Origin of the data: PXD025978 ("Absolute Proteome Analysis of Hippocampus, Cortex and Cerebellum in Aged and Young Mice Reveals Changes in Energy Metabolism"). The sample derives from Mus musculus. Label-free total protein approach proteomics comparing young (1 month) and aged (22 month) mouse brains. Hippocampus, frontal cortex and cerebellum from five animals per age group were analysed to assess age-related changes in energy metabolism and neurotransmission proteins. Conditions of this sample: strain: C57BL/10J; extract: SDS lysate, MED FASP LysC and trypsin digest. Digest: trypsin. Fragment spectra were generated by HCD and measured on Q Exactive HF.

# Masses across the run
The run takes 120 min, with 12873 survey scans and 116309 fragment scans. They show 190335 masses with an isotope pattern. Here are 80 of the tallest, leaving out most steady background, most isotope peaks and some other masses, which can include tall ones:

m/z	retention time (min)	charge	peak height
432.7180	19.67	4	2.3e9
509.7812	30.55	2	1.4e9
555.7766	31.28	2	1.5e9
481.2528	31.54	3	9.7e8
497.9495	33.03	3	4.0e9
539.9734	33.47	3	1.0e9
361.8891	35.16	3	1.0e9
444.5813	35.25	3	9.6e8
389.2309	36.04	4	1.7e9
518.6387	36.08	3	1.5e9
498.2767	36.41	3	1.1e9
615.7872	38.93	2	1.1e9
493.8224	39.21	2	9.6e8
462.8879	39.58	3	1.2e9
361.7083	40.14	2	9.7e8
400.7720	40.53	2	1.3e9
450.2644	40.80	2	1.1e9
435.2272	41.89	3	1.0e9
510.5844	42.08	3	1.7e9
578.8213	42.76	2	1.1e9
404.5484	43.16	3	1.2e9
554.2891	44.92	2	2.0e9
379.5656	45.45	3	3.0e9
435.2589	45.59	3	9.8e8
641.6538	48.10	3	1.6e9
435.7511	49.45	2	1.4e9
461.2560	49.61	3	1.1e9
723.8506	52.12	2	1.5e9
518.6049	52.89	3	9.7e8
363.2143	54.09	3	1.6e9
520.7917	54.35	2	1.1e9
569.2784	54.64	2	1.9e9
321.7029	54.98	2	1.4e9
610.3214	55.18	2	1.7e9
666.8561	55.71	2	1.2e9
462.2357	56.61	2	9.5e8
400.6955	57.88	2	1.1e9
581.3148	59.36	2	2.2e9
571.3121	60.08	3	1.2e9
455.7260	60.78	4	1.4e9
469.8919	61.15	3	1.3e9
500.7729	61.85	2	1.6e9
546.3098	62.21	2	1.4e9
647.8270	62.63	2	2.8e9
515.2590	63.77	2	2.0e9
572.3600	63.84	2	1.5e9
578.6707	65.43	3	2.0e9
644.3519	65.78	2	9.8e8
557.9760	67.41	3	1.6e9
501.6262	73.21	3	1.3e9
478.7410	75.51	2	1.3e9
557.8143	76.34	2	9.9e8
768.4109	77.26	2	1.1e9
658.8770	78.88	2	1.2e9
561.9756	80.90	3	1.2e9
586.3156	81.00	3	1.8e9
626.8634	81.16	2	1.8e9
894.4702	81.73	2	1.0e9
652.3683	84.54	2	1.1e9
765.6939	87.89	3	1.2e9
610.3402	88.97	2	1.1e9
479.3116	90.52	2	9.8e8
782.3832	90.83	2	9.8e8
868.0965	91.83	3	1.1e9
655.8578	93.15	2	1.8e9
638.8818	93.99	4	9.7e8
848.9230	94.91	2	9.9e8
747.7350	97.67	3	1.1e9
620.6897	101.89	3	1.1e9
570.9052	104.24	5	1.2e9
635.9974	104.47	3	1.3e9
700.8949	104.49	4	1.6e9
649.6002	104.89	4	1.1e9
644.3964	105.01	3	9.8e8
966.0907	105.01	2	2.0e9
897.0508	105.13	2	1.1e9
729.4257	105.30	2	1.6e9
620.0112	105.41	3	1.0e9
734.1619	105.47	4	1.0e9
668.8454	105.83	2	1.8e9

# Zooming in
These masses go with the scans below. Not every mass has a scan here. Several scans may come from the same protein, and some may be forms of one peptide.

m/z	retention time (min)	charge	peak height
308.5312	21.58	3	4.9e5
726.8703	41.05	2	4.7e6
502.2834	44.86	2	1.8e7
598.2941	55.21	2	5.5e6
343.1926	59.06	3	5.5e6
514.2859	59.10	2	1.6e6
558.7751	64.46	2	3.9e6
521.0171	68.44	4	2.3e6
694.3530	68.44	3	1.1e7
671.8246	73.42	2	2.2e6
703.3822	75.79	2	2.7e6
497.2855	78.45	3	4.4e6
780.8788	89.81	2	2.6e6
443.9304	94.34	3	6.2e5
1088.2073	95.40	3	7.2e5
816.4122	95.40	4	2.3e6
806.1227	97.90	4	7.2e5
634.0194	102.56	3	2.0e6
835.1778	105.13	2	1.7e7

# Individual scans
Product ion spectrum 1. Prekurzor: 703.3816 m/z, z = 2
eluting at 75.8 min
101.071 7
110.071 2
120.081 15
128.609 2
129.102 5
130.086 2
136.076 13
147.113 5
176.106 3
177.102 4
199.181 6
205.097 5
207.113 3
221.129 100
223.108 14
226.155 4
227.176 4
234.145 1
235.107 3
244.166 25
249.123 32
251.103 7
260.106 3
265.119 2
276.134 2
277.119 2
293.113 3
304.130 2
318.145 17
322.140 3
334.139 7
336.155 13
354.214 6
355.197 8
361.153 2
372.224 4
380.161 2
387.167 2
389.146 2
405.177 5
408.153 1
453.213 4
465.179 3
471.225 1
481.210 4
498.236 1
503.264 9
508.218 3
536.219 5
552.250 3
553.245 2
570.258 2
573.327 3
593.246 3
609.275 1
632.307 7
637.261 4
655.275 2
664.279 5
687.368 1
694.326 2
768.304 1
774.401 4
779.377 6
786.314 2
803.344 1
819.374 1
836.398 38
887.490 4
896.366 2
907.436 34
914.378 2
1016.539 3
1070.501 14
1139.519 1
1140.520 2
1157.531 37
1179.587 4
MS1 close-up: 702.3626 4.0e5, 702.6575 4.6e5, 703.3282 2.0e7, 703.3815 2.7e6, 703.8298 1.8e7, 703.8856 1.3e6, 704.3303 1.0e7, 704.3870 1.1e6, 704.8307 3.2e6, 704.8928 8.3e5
Fragment matches: y1-H2O (129.102) | y1-NH3 (130.086) | imm. Y (136.076) | y1 (147.113) | a2 (199.181) | b2 (227.176) | y2 (234.145) | b3-H2O (372.224) | y5 (573.327) | y6 (687.368) | y7 (774.401) | y8 (887.490) | y9 (1016.539) | y10 (1179.587)
First choice: LLYELSNPEISK - highly likely
Source protein: DmX-like protein 1 (Dmxl1, Q6PNC0)

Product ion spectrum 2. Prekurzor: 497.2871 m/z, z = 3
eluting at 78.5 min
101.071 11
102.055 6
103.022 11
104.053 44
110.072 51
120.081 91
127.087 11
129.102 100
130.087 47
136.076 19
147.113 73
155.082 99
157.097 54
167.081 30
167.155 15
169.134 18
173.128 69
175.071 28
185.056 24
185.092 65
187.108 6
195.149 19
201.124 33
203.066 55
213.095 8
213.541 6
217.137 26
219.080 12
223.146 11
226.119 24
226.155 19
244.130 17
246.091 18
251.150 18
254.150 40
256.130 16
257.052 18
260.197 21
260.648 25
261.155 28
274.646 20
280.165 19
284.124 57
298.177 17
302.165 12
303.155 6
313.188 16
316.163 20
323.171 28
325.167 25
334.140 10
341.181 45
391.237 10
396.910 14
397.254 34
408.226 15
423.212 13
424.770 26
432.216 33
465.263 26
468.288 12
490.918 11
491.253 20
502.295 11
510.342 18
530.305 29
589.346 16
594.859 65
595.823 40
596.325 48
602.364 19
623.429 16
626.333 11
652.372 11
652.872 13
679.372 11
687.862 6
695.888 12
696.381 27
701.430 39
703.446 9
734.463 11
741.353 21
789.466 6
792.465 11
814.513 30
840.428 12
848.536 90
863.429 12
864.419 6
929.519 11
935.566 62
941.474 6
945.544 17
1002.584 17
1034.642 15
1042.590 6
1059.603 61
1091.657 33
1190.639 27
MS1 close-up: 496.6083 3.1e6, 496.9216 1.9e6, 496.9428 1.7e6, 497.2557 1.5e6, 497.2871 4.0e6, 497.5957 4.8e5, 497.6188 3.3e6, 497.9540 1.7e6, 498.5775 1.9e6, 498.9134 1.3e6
Fragment matches: imm. Q (101.071) | imm. H (110.072) | y1-H2O (129.102) | y1-NH3 (130.087) | y1 (147.113) | a2 (175.071) | b2-H2O (185.056) | b2 (203.066) | internal GVS-H2O (226.119) | internal GVS (244.130) | internal VPG (254.150) | y2 (260.197) | b3-H2O (284.124) | internal SVPG (341.181) | y11 3+ (396.910) | y3 (397.254) | y7 2+ (424.770) | y8 2+ (468.288) | y4 (510.342) | internal PQLLH (589.346) | y11 2+ (594.859) | y5 (623.429) | y6-NH3 (734.463) | y7 (848.536) | y8 (935.566) | y9 (1034.642) | y10 (1091.657)
First choice: DSVPGVSPQLLHIK - almost certain
Source protein: Inactive phospholipase C-like protein 2 (Plcl2, Q8K394)

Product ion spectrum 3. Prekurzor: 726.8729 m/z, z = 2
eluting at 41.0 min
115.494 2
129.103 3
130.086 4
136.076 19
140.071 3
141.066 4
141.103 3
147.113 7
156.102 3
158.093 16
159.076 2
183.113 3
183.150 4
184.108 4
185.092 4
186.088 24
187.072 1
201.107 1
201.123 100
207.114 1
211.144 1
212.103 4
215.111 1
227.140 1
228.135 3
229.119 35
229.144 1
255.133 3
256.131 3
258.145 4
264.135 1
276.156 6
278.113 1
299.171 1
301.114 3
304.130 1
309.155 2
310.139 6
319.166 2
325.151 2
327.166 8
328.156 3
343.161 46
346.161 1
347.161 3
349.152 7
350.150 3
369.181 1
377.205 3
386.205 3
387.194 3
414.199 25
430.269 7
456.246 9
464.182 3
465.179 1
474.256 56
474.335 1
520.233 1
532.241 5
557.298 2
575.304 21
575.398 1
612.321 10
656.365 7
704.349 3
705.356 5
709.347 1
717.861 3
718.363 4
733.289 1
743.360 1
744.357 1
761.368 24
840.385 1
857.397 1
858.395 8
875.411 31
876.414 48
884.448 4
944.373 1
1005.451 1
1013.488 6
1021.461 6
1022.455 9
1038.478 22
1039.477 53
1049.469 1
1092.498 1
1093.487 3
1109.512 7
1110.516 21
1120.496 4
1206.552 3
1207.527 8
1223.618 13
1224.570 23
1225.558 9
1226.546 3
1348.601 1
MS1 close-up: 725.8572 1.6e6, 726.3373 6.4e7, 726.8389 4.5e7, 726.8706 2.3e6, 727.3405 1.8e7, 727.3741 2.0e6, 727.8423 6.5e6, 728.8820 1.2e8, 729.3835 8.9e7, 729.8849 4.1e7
Fragment matches: y1-H2O (129.103) | y1-NH3 (130.086) | y1 (147.113) | b2-H2O (212.103) | a3 (299.171) | b3-H2O (309.155) | b3-NH3 (310.139) | b3 (327.166) | y4 (430.269) | y11 2+ (612.321) | y6 (656.365) | precursor-H2O 2+ (717.861) | precursor-NH3 2+ (718.363) | b8-H2O (876.414) | y8 (884.448) | b9-H2O (1005.451) | y9 (1013.488) | y11 (1223.618)
First choice: QTPIENNPEPSVK - almost certain
Source protein: Ankyrin repeat and sterile alpha motif domain-containing protein 1B (Anks1b, Q8BIZ1)
Another precursor seems to contribute: DINAYNGETPTEK [z=2] - b2 (229.119) | y2 (276.156) | b3 (343.161) | y3 (377.205) | b4 (414.199) | y4 (474.256) | y5 (575.304) | y6 (704.349) | y7 (761.368) | y8 (875.411) | y9 (1038.478) | y10 (1109.512)

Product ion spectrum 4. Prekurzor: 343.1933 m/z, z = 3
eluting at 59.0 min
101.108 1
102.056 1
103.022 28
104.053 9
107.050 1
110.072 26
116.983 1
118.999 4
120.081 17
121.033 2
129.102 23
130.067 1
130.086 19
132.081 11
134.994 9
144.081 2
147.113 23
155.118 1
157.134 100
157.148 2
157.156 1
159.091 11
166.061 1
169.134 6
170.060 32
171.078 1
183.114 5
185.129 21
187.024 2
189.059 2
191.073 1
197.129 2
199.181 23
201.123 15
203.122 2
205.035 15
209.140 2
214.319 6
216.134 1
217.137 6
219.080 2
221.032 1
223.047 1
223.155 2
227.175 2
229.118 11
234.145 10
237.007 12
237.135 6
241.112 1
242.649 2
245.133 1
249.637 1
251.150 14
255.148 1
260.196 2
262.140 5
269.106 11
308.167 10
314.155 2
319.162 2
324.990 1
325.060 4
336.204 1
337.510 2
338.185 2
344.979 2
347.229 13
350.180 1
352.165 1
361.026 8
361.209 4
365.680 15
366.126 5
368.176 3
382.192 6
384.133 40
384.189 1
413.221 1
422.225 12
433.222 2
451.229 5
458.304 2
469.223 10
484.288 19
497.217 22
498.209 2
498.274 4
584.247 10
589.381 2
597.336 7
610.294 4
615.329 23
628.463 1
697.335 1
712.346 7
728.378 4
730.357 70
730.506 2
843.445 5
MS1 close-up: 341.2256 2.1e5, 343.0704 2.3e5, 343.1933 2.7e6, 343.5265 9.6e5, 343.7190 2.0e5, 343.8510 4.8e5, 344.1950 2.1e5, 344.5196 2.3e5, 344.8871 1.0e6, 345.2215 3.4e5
Fragment matches: imm. K (101.108) | imm. M (104.053) | imm. H (110.072) | y1-H2O (129.102) | y1-NH3 (130.086) | y1 (147.113) | a2 (157.134) | internal LS-H2O (183.114) | b2 (185.129) | internal LI-CO (199.181) | internal LS (201.123) | y2-H2O (216.134) | internal HL-CO (223.155) | internal LI (227.175) | internal ID (229.118) | y2 (234.145) | internal MH-CO (241.112) | y4 2+ (242.649) | internal HL (251.150) | internal MH (269.106) | y5 2+ (308.167) | internal HLS (338.185) | y3 (347.229) | y6 2+ (365.680) | internal MHL (382.192) | internal DMH (384.133) | y7-H2O 2+ (413.221) | y7 2+ (422.225) | internal MHLS (469.223) | y4 (484.288) | internal IDMH (497.217) | y5 (615.329) | y6-H2O (712.346) | y6 (730.357) | y7 (843.445)
First choice: ALIDMHLSK - almost certain
Source protein: Ankyrin repeat and sterile alpha motif domain-containing protein 1B (Anks1b, Q8BIZ1)

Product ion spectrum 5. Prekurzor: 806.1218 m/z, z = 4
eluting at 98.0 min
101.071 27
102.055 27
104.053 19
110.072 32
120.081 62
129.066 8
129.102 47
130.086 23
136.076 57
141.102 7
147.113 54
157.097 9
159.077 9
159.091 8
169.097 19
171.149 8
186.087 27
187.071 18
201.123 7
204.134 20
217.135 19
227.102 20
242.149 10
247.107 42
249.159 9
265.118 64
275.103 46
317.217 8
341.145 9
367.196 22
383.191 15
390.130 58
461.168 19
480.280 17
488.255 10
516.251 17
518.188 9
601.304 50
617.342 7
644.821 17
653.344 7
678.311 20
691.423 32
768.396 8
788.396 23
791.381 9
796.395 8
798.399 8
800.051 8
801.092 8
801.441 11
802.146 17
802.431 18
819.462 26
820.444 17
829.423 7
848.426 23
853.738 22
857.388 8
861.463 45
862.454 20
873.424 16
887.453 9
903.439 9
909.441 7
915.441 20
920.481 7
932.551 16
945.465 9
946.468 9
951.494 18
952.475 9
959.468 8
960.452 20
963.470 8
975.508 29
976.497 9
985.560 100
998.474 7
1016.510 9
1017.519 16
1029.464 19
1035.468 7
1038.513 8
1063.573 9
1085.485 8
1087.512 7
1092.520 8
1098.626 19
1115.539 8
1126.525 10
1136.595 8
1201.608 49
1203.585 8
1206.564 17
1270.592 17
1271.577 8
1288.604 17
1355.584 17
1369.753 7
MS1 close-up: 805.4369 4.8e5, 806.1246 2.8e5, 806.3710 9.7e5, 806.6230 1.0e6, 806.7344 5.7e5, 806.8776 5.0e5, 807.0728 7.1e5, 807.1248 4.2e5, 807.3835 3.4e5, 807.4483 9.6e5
Fragment matches: imm. Q (101.071) | a1 (102.055) | imm. H (110.072) | imm. F (120.081) | internal AG (129.066) | y1-H2O (129.102) | y1-NH3 (130.086) | imm. Y (136.076) | internal PA-CO (141.102) | y1 (147.113) | internal DA-CO (159.077) | internal PA (169.097) | internal GQ (186.087) | internal DA (187.071) | y2 (204.134) | internal PE (227.102) | internal AGL (242.149) | a2 (265.118) | b2-H2O (275.103) | internal PEN (341.145) | y3 (367.196) | b3-H2O (390.130) | b4-H2O (461.168) | y4 (480.280) | y8 2+ (488.255) | b5-H2O (518.188) | y10 2+ (601.304) | y5 (617.342) | y11 2+ (644.821) | y7 (861.463) | y8 (975.508) | y9-NH3 (1087.512) | y10 (1201.608) | y24-H2O 2+ (1270.592)
First choice: EYDAGQFAGLLHGSSPACESPENPFHLYGK - highly likely
Source protein: Ankyrin repeat and sterile alpha motif domain-containing protein 1B (Anks1b, Q8BIZ1)

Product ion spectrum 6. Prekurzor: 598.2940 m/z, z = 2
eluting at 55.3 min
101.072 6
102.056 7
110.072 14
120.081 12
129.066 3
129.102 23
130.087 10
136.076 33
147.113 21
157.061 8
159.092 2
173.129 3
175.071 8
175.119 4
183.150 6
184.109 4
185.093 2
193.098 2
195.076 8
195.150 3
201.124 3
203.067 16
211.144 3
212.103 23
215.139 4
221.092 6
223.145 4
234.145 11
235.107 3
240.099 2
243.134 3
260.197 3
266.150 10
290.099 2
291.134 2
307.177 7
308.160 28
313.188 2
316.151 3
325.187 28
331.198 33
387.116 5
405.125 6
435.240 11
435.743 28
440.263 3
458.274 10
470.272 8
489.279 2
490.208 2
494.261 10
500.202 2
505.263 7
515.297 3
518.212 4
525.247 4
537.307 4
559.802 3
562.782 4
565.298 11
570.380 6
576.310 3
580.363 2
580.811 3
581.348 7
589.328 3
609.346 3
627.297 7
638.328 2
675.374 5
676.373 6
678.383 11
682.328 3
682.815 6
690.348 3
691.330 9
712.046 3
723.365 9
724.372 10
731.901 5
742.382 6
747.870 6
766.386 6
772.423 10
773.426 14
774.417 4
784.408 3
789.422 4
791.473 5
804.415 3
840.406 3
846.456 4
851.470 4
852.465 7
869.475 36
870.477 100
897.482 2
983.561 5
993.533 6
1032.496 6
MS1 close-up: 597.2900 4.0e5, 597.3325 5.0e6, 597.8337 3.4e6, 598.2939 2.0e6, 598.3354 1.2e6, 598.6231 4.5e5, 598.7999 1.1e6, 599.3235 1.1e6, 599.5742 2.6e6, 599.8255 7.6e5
Fragment matches: y1-H2O (129.102) | y1-NH3 (130.087) | imm. Y (136.076) | y1 (147.113) | a2 (175.071) | b2 (203.067) | y2 (234.145) | b3 (290.099) | y3-H2O (313.188) | internal SDL (316.151) | y3 (331.198) | b4-H2O (387.116) | b4 (405.125) | y4 (494.261) | b5-H2O (500.202) | b5 (518.212) | y5 (565.298) | y6 (678.383) | y7 (791.473) | y9 (993.533)
First choice: SDSDLIAYPSK - highly likely
Source protein: Ankyrin repeat and sterile alpha motif domain-containing protein 1B (Anks1b, Q8BIZ1)

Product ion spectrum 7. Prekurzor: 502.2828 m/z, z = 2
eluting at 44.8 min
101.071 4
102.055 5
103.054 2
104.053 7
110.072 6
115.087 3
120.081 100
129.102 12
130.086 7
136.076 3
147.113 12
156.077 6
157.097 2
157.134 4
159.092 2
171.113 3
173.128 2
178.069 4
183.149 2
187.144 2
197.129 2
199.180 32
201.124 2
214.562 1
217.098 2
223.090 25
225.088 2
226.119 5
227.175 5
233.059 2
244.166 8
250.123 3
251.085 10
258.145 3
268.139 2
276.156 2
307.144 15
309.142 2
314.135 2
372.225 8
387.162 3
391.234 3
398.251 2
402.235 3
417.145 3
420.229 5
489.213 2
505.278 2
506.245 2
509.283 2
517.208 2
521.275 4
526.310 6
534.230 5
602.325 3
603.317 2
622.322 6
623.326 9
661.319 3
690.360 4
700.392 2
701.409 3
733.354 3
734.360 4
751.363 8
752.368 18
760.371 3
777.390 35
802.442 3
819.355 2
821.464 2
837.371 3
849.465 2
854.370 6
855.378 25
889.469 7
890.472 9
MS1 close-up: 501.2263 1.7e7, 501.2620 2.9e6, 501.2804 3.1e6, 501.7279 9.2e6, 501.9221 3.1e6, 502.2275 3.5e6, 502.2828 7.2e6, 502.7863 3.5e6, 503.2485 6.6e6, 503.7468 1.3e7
Fragment matches: imm. Q (101.071) | imm. F (120.081) | y1-H2O (129.102) | y1-NH3 (130.086) | y1 (147.113) | internal IS-CO (173.128) | a2 (199.180) | internal IS (201.124) | b2 (227.175) | y2 (244.166) | internal ISG (258.145) | internal SGQN (387.162) | y3 (391.234) | y4 (505.278) | y6 (690.360) | y7 (777.390) | y8 (890.472)
First choice: IISGQNFPK - almost certain
Source protein: Inactive phospholipase C-like protein 2 (Plcl2, Q8K394) (or a close relative)

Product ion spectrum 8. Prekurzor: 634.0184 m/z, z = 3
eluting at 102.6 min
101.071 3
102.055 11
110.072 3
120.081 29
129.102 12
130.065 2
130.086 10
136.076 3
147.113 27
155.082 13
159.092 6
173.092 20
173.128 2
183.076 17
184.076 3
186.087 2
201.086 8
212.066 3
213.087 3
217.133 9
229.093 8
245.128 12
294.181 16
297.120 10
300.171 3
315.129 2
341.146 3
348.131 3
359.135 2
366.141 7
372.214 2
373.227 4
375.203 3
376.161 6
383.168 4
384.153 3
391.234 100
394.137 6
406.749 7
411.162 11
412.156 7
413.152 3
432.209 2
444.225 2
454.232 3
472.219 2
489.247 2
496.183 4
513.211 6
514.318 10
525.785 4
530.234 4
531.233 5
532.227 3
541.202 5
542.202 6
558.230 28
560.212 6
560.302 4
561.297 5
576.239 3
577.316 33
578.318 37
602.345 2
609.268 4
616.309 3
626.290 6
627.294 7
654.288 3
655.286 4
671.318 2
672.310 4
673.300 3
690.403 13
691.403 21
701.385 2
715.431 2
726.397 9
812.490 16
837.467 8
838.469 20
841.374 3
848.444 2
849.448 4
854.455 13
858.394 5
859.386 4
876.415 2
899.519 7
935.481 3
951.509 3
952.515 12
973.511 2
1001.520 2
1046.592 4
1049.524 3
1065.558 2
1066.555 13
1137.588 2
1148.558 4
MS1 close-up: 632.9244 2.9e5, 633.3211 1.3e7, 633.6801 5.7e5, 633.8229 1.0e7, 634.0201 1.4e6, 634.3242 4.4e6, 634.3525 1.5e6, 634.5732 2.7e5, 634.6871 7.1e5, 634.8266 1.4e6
Fragment matches: imm. Q (101.071) | imm. E (102.055) | imm. F (120.081) | y1-H2O (129.102) | y1-NH3 (130.086) | y1 (147.113) | y7 2+ (406.749) | b4 (514.318) | y5 (602.345) | y6 (715.431) | b6 (726.397) | y7 (812.490) | b7 (854.455) | y8 (899.519) | b8 (1001.520) | y9 (1046.592)
First choice: MRILPDQFSPLNEVLK - almost certain
Source protein: DmX-like protein 1 (Dmxl1, Q6PNC0)
Another precursor seems to contribute: EANNFLWPFK [z=2] - b2 (201.086) | y2 (294.181) | b3 (315.129) | y3 (391.234) | b5 (576.239) | y4 (577.316) | y6 (837.467) | y7 (951.509) | y8 (1065.558)

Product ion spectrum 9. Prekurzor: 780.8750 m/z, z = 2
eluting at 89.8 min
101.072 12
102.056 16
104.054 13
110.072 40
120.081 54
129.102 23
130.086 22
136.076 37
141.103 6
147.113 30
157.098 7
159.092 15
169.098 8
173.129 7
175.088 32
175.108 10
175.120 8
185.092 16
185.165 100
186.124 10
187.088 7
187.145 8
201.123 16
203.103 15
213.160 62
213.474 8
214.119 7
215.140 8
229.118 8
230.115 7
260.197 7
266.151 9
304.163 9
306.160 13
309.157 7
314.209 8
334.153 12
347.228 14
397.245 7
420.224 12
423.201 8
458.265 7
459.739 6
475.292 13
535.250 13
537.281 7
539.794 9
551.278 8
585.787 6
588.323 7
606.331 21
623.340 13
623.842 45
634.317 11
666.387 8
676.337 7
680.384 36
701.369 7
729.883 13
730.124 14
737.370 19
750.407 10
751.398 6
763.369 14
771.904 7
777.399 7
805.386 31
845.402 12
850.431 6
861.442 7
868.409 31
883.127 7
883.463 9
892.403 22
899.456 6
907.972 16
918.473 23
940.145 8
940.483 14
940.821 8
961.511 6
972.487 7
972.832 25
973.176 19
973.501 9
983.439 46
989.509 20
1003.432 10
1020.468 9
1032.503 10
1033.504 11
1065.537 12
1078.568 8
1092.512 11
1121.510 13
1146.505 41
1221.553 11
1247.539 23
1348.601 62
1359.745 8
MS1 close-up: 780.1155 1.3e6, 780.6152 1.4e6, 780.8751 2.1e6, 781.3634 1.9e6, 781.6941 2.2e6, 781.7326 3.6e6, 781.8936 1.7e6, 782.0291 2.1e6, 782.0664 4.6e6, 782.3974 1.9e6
Fragment matches: imm. Q (101.072) | imm. M (104.054) | y1-H2O (129.102) | y1-NH3 (130.086) | imm. Y (136.076) | y1 (147.113) | a2 (185.165) | b2 (213.160) | y2 (260.197) | b3 (314.209) | y3 (347.228) | b4-H2O (397.245) | y4-NH3 (458.265) | y4 (475.292) | y5-H2O (588.323) | y5 (606.331) | y6 (737.370) | y7 (868.409) | y8 (983.439) | y9 (1146.505) | y10 (1247.539) | y11 (1348.601)
First choice: IVTTYDMMMQSLK - highly likely
Source protein: Inactive phospholipase C-like protein 2 (Plcl2, Q8K394)

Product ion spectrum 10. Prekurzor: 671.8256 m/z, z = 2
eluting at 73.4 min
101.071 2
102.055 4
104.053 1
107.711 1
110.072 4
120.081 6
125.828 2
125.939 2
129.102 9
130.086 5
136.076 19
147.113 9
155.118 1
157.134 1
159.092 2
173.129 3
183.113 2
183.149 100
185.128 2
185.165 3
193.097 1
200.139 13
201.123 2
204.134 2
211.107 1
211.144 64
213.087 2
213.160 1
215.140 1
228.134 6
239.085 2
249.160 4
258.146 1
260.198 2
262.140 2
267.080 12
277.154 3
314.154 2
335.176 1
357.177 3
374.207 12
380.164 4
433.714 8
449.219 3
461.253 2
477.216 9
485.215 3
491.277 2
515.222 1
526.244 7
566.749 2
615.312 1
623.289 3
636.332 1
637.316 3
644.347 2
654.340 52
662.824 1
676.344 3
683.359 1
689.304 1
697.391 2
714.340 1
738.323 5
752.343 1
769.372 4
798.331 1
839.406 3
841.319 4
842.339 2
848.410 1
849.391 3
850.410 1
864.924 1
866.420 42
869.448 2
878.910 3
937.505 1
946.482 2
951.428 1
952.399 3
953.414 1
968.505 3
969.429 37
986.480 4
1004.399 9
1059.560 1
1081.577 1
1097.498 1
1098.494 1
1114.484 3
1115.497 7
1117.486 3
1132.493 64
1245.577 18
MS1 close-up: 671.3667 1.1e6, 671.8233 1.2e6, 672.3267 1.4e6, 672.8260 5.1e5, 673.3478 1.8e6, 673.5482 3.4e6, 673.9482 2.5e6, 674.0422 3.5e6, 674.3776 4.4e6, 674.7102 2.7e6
Fragment matches: imm. Q (101.071) | imm. E (102.055) | imm. F (120.081) | y1-H2O (129.102) | y1-NH3 (130.086) | imm. Y (136.076) | y1 (147.113) | imm. W (159.092) | a2 (200.139) | b2-NH3 (211.107) | b2 (228.134) | y2-NH3 (258.146) | b3 (357.177) | y3 (461.253) | precursor-H2O 2+ (662.824) | y5 (676.344) | y6 (839.406) | y7 (986.480) | y8-H2O (1097.498) | y8-NH3 (1098.494)
First choice: NLEFYSQWQK - almost certain
Source protein: DmX-like protein 1 (Dmxl1, Q6PNC0)

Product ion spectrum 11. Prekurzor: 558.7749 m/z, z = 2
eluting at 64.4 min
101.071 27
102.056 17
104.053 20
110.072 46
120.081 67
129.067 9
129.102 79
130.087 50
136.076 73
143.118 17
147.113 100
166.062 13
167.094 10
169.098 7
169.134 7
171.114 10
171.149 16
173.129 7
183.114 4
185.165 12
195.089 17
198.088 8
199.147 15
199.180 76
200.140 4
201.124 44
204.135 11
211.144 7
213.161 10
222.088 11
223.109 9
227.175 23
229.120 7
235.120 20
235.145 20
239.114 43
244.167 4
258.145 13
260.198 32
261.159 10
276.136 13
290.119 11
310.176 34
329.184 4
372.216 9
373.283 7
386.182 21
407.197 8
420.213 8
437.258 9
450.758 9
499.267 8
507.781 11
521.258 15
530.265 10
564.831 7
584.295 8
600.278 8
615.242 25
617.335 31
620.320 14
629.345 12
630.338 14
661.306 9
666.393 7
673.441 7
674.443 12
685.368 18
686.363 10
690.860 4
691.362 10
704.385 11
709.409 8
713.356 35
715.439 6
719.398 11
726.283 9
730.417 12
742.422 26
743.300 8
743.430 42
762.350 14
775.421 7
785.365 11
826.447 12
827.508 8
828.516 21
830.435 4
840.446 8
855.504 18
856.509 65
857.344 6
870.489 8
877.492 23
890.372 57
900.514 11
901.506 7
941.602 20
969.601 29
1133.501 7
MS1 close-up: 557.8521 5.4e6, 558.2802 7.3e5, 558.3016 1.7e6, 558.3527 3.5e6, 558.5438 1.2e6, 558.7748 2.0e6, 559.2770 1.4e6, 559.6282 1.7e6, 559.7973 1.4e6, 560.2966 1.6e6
Fragment matches: imm. Q (101.071) | imm. F (120.081) | y1-H2O (129.102) | y1-NH3 (130.087) | imm. Y (136.076) | y1 (147.113) | a2 (199.180) | b2 (227.175) | y2 (310.176) | y3-H2O (407.197) | y5 (615.242) | y6-NH3 (726.283) | y6 (743.300) | y7 (890.372)
First choice: LIFQSCDYK - almost certain
Source protein: Ankyrin repeat and sterile alpha motif domain-containing protein 1B (Anks1b, Q8BIZ1)

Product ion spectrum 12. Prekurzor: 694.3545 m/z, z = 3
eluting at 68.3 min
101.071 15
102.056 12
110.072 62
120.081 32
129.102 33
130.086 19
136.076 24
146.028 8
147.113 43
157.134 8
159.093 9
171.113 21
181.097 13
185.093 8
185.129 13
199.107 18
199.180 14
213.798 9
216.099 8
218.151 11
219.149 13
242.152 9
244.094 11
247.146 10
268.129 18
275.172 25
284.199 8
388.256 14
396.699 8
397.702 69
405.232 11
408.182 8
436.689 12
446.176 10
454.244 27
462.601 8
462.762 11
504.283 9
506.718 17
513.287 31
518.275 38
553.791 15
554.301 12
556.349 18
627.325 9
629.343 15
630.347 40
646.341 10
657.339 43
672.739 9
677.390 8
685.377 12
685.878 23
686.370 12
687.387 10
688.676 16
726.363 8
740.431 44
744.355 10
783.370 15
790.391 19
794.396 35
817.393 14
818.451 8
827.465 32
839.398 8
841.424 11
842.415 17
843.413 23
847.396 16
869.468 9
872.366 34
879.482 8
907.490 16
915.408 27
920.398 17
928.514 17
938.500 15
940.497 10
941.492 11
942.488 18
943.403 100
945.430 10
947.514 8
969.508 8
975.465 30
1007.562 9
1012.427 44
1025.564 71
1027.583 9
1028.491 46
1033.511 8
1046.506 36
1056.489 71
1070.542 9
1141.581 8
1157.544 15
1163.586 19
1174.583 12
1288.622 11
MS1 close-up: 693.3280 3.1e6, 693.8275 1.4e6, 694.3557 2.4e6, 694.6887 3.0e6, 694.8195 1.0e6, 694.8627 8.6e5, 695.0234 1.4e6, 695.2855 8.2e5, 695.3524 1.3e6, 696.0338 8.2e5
Fragment matches: imm. E (102.056) | y1-H2O (129.102) | y1-NH3 (130.086) | y1 (147.113) | y2 (218.151) | internal GAL (242.152) | y3 (275.172) | y4 (388.256) | y9-H2O 2+ (405.232) | b9 2+ (408.182) | b10 2+ (436.689) | y11-H2O 2+ (504.283) | y11 2+ (513.287) | y6 (556.349) | precursor-NH3 3+ (688.676) | y8 (740.431) | y9 (827.465) | b19 2+ (847.396) | b10 (872.366) | a11 (915.408) | y10 (928.514) | b11 (943.403) | y11-H2O (1007.562) | y11 (1025.564) | a12 (1028.491) | b12 (1056.489)
First choice: [Acetyl]-AECGRGAAGGALPTSPSPALGAK - almost certain
Source protein: Inactive phospholipase C-like protein 2 (Plcl2, Q8K394)

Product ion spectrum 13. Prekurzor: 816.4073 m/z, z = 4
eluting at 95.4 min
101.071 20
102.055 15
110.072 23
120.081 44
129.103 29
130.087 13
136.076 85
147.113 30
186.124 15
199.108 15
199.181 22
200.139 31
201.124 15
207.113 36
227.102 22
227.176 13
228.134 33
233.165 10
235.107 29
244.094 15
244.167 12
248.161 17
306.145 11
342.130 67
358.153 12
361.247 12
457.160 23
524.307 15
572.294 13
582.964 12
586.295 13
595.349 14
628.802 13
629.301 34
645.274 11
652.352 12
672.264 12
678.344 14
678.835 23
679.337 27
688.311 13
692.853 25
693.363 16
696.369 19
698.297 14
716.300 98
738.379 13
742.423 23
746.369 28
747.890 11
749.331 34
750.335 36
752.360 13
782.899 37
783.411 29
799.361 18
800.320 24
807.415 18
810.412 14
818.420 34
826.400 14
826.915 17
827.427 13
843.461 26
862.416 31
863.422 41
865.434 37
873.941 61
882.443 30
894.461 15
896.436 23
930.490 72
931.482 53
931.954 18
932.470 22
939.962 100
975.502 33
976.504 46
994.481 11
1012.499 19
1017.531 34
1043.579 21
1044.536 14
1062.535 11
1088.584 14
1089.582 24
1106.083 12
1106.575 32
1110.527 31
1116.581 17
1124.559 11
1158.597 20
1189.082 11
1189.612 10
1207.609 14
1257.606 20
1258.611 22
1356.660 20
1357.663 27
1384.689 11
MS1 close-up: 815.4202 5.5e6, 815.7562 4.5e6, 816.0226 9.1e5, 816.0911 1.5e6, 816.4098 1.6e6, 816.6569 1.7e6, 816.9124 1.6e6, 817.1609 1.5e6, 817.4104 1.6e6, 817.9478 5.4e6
Fragment matches: imm. Q (101.071) | imm. E (102.055) | imm. H (110.072) | imm. F (120.081) | y1-H2O (129.103) | y1-NH3 (130.087) | imm. Y (136.076) | y1 (147.113) | a2 (200.139) | b2 (228.134) | y2 (248.161) | internal DPE (342.130) | y3 (361.247) | internal DPED (457.160) | y4 (524.307) | y5 (595.349) | b11 2+ (652.352) | b6 (678.344) | y12 2+ (692.853) | b13-H2O 2+ (738.379) | y6 (742.423) | b14 2+ (782.899) | b7 (807.415) | b15 2+ (818.420) | y7 (843.461) | y23 3+ (862.416) | b16-NH3 2+ (873.941) | b16 2+ (882.443) | y8 (930.490) | b17 2+ (939.962) | y27 3+ (1012.499) | y9 (1043.579) | b20 2+ (1110.527) | y10 (1158.597) | y12 (1384.689)
First choice: NIIAEHEIRNISCAAQDPEDLSTFAYITK - almost certain
Source protein: Ankyrin repeat and sterile alpha motif domain-containing protein 1B (Anks1b, Q8BIZ1)
Another precursor seems to contribute: AYAEELASHGLNVILISQEEEK [z=3] - b2 (235.107) | b3 (306.145) | y6 (749.331) | y8 (975.502) | y9 (1088.584)

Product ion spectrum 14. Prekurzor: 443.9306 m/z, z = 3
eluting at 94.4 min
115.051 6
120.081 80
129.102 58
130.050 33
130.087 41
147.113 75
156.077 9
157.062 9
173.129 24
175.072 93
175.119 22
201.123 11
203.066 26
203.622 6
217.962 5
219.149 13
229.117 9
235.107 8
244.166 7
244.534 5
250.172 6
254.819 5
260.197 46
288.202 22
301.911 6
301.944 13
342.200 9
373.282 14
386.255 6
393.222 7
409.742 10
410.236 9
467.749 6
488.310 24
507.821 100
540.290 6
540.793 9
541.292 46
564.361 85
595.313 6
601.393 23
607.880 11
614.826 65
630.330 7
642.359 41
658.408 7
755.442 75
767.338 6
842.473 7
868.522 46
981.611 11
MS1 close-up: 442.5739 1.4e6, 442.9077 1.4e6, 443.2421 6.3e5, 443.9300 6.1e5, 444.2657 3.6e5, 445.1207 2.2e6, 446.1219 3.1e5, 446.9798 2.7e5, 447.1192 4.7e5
Fragment matches: y1-H2O (129.102) | y1-NH3 (130.087) | y1 (147.113) | internal SL-CO (173.129) | a2 (175.072) | internal SL (201.123) | b2 (203.066) | internal LD (229.117) | y2 (260.197) | internal LDI (342.200) | y3 (373.282) | y4 (488.310) | y9 2+ (507.821) | y10 2+ (564.361) | y5 (601.393) | y11 2+ (607.880) | b6 (630.330) | b8 (842.473)
First choice: DSLGRTVLDILK - almost certain
Source protein: Ankyrin repeat and sterile alpha motif domain-containing protein 1B (Anks1b, Q8BIZ1)

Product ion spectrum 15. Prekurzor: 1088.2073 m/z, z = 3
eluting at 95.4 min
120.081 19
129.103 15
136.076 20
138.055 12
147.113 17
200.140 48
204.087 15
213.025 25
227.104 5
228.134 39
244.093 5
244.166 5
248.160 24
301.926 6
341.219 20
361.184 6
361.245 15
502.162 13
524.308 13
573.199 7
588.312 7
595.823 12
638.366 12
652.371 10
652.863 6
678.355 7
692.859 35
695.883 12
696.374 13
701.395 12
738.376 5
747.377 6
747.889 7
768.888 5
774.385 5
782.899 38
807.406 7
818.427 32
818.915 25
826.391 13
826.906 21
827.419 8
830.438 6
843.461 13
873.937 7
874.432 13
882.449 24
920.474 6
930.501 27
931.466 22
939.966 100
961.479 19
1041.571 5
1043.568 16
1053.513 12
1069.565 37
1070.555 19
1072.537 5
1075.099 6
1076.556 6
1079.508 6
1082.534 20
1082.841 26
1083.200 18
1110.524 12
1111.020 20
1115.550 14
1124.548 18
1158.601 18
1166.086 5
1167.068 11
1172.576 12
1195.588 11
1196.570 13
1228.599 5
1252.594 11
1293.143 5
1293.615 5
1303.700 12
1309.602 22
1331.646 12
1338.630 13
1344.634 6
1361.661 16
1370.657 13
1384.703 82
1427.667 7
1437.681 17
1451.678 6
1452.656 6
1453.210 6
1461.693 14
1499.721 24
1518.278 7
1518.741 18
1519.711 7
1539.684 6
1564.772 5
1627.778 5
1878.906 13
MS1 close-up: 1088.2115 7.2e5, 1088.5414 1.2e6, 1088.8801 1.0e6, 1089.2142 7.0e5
Same neutral mass as scan 13, at another charge and at about the same time. Recurring here: scan 13's y3, y4, y7, y8, y9, y10, y12 and y12 2+.
Fragment matches: imm. F (120.081) | y1-H2O (129.103) | imm. Y (136.076) | y1 (147.113) | a2 (200.140) | internal PE (227.104) | b2 (228.134) | internal QD (244.093) | y2 (248.160) | b3 (341.219) | y3 (361.245) | y4 (524.308) | b10 2+ (595.823) | b11 2+ (652.371) | b6 (678.355) | y12 2+ (692.859) | b12 2+ (695.883) | b13-H2O 2+ (738.376) | b13 2+ (747.377) | b14-NH3 2+ (774.385) | b14 2+ (782.899) | b7 (807.406) | b15 2+ (818.427) | y7 (843.461) | b16-NH3 2+ (873.937) | b16-NH3 2+ iso1 (874.432) | b16 2+ (882.449) | b8 (920.474) | y8 (930.501) | b17 2+ (939.966) | y9 (1043.568) | precursor-NH3 3+ (1082.534) | b20 2+ (1110.524) | b20 2+ iso1 (1111.020) | y10 (1158.601) | b21 2+ (1167.068) | y22 2+ (1228.599) | b23-NH3 2+ (1252.594) | y23 2+ (1293.143) | b11 (1303.700) | y24 2+ (1361.661) | y12 (1384.703) | b26 2+ (1451.678) | y26-NH3 2+ (1453.210) | y26 2+ (1461.693) | y13 (1499.721) | b14 (1564.772) | y14 (1627.778) | b17 (1878.906)
First choice: NIIAEHEIRNISCAAQDPEDLSTFAYITK - almost certain
Source protein: Ankyrin repeat and sterile alpha motif domain-containing protein 1B (Anks1b, Q8BIZ1)
Another precursor seems to contribute: EM[Oxidation]QDAFQNAYMELGGLGER [z=2] - y3 (361.184) | y6 (588.312) | y7 (701.395) | y8 (830.438) | y9 (961.479) | y10 (1124.548) | y13 (1437.681)

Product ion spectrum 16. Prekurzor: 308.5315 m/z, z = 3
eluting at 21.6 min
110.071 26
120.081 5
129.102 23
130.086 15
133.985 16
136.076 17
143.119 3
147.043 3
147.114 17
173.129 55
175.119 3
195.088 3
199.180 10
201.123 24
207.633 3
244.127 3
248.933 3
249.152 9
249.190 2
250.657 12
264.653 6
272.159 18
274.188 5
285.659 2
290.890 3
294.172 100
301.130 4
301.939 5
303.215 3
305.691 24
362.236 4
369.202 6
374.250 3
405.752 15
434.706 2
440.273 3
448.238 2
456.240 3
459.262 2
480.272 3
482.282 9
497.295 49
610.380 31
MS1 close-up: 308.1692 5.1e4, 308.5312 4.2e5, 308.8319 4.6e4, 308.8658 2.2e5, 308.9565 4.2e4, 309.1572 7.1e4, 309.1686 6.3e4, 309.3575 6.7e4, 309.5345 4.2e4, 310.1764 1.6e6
Fragment matches: imm. H (110.071) | y1-H2O (129.102) | y1-NH3 (130.086) | y1 (147.114) | a2 (173.129) | internal GH (195.088) | b2 (201.123) | y4 2+ (249.152) | y2 (303.215) | y5 2+ (305.691) | y6 2+ (362.236) | y7 2+ (405.752) | y3 (440.273) | y4-NH3 (480.272) | y4 (497.295) | y5 (610.380)
First choice: ISLIGHRK - almost certain
Source protein: Ankyrin repeat and sterile alpha motif domain-containing protein 1B (Anks1b, Q8BIZ1)

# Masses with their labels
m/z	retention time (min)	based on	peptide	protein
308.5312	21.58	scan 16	ISLIGHRK	Anks1b
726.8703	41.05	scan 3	QTPIENNPEPSVK	Anks1b
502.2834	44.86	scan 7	IISGQNFPK	Plcl2 (or a close relative)
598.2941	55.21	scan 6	SDSDLIAYPSK	Anks1b
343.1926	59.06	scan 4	ALIDMHLSK	Anks1b
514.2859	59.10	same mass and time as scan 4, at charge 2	ALIDMHLSK	Anks1b
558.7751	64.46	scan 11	LIFQSCDYK	Anks1b
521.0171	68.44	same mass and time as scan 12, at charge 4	[Acetyl]-AECGRGAAGGALPTSPSPALGAK	Plcl2
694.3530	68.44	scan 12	[Acetyl]-AECGRGAAGGALPTSPSPALGAK	Plcl2
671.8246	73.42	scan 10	NLEFYSQWQK	Dmxl1
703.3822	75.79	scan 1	LLYELSNPEISK	Dmxl1
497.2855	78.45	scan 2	DSVPGVSPQLLHIK	Plcl2
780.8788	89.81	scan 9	IVTTYDMMMQSLK	Plcl2
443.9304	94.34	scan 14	DSLGRTVLDILK	Anks1b
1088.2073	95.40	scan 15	NIIAEHEIRNISCAAQDPEDLSTFAYITK	Anks1b
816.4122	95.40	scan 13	NIIAEHEIRNISCAAQDPEDLSTFAYITK	Anks1b
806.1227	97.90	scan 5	EYDAGQFAGLLHGSSPACESPENPFHLYGK	Anks1b
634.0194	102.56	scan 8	MRILPDQFSPLNEVLK	Dmxl1
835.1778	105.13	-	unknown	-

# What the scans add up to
- Scans 1, 8 and 10: 3 peptides of DmX-like protein 1 (Dmxl1, Q6PNC0). These scans cover residues 94-103, 780-791 and 2991-3006 of its 3013 residues.
- Scans 2, 7, 9 and 12: 4 peptides of Inactive phospholipase C-like protein 2 (Plcl2, Q8K394). These scans cover residues 2-24, 747-769 and 1001-1013 of its 1128 residues. 1 of the peptides could also come from a close relative.
- Scans 3, 4, 5, 6, 11, 13, 14, 15 and 16: 8 peptides of Ankyrin repeat and sterile alpha motif domain-containing protein 1B (Anks1b, Q8BIZ1). These scans cover residues 256-267, 599-628, 650-662, 725-733, 738-748, 929-936, 1054-1062 and 1122-1150 of its 1259 residues.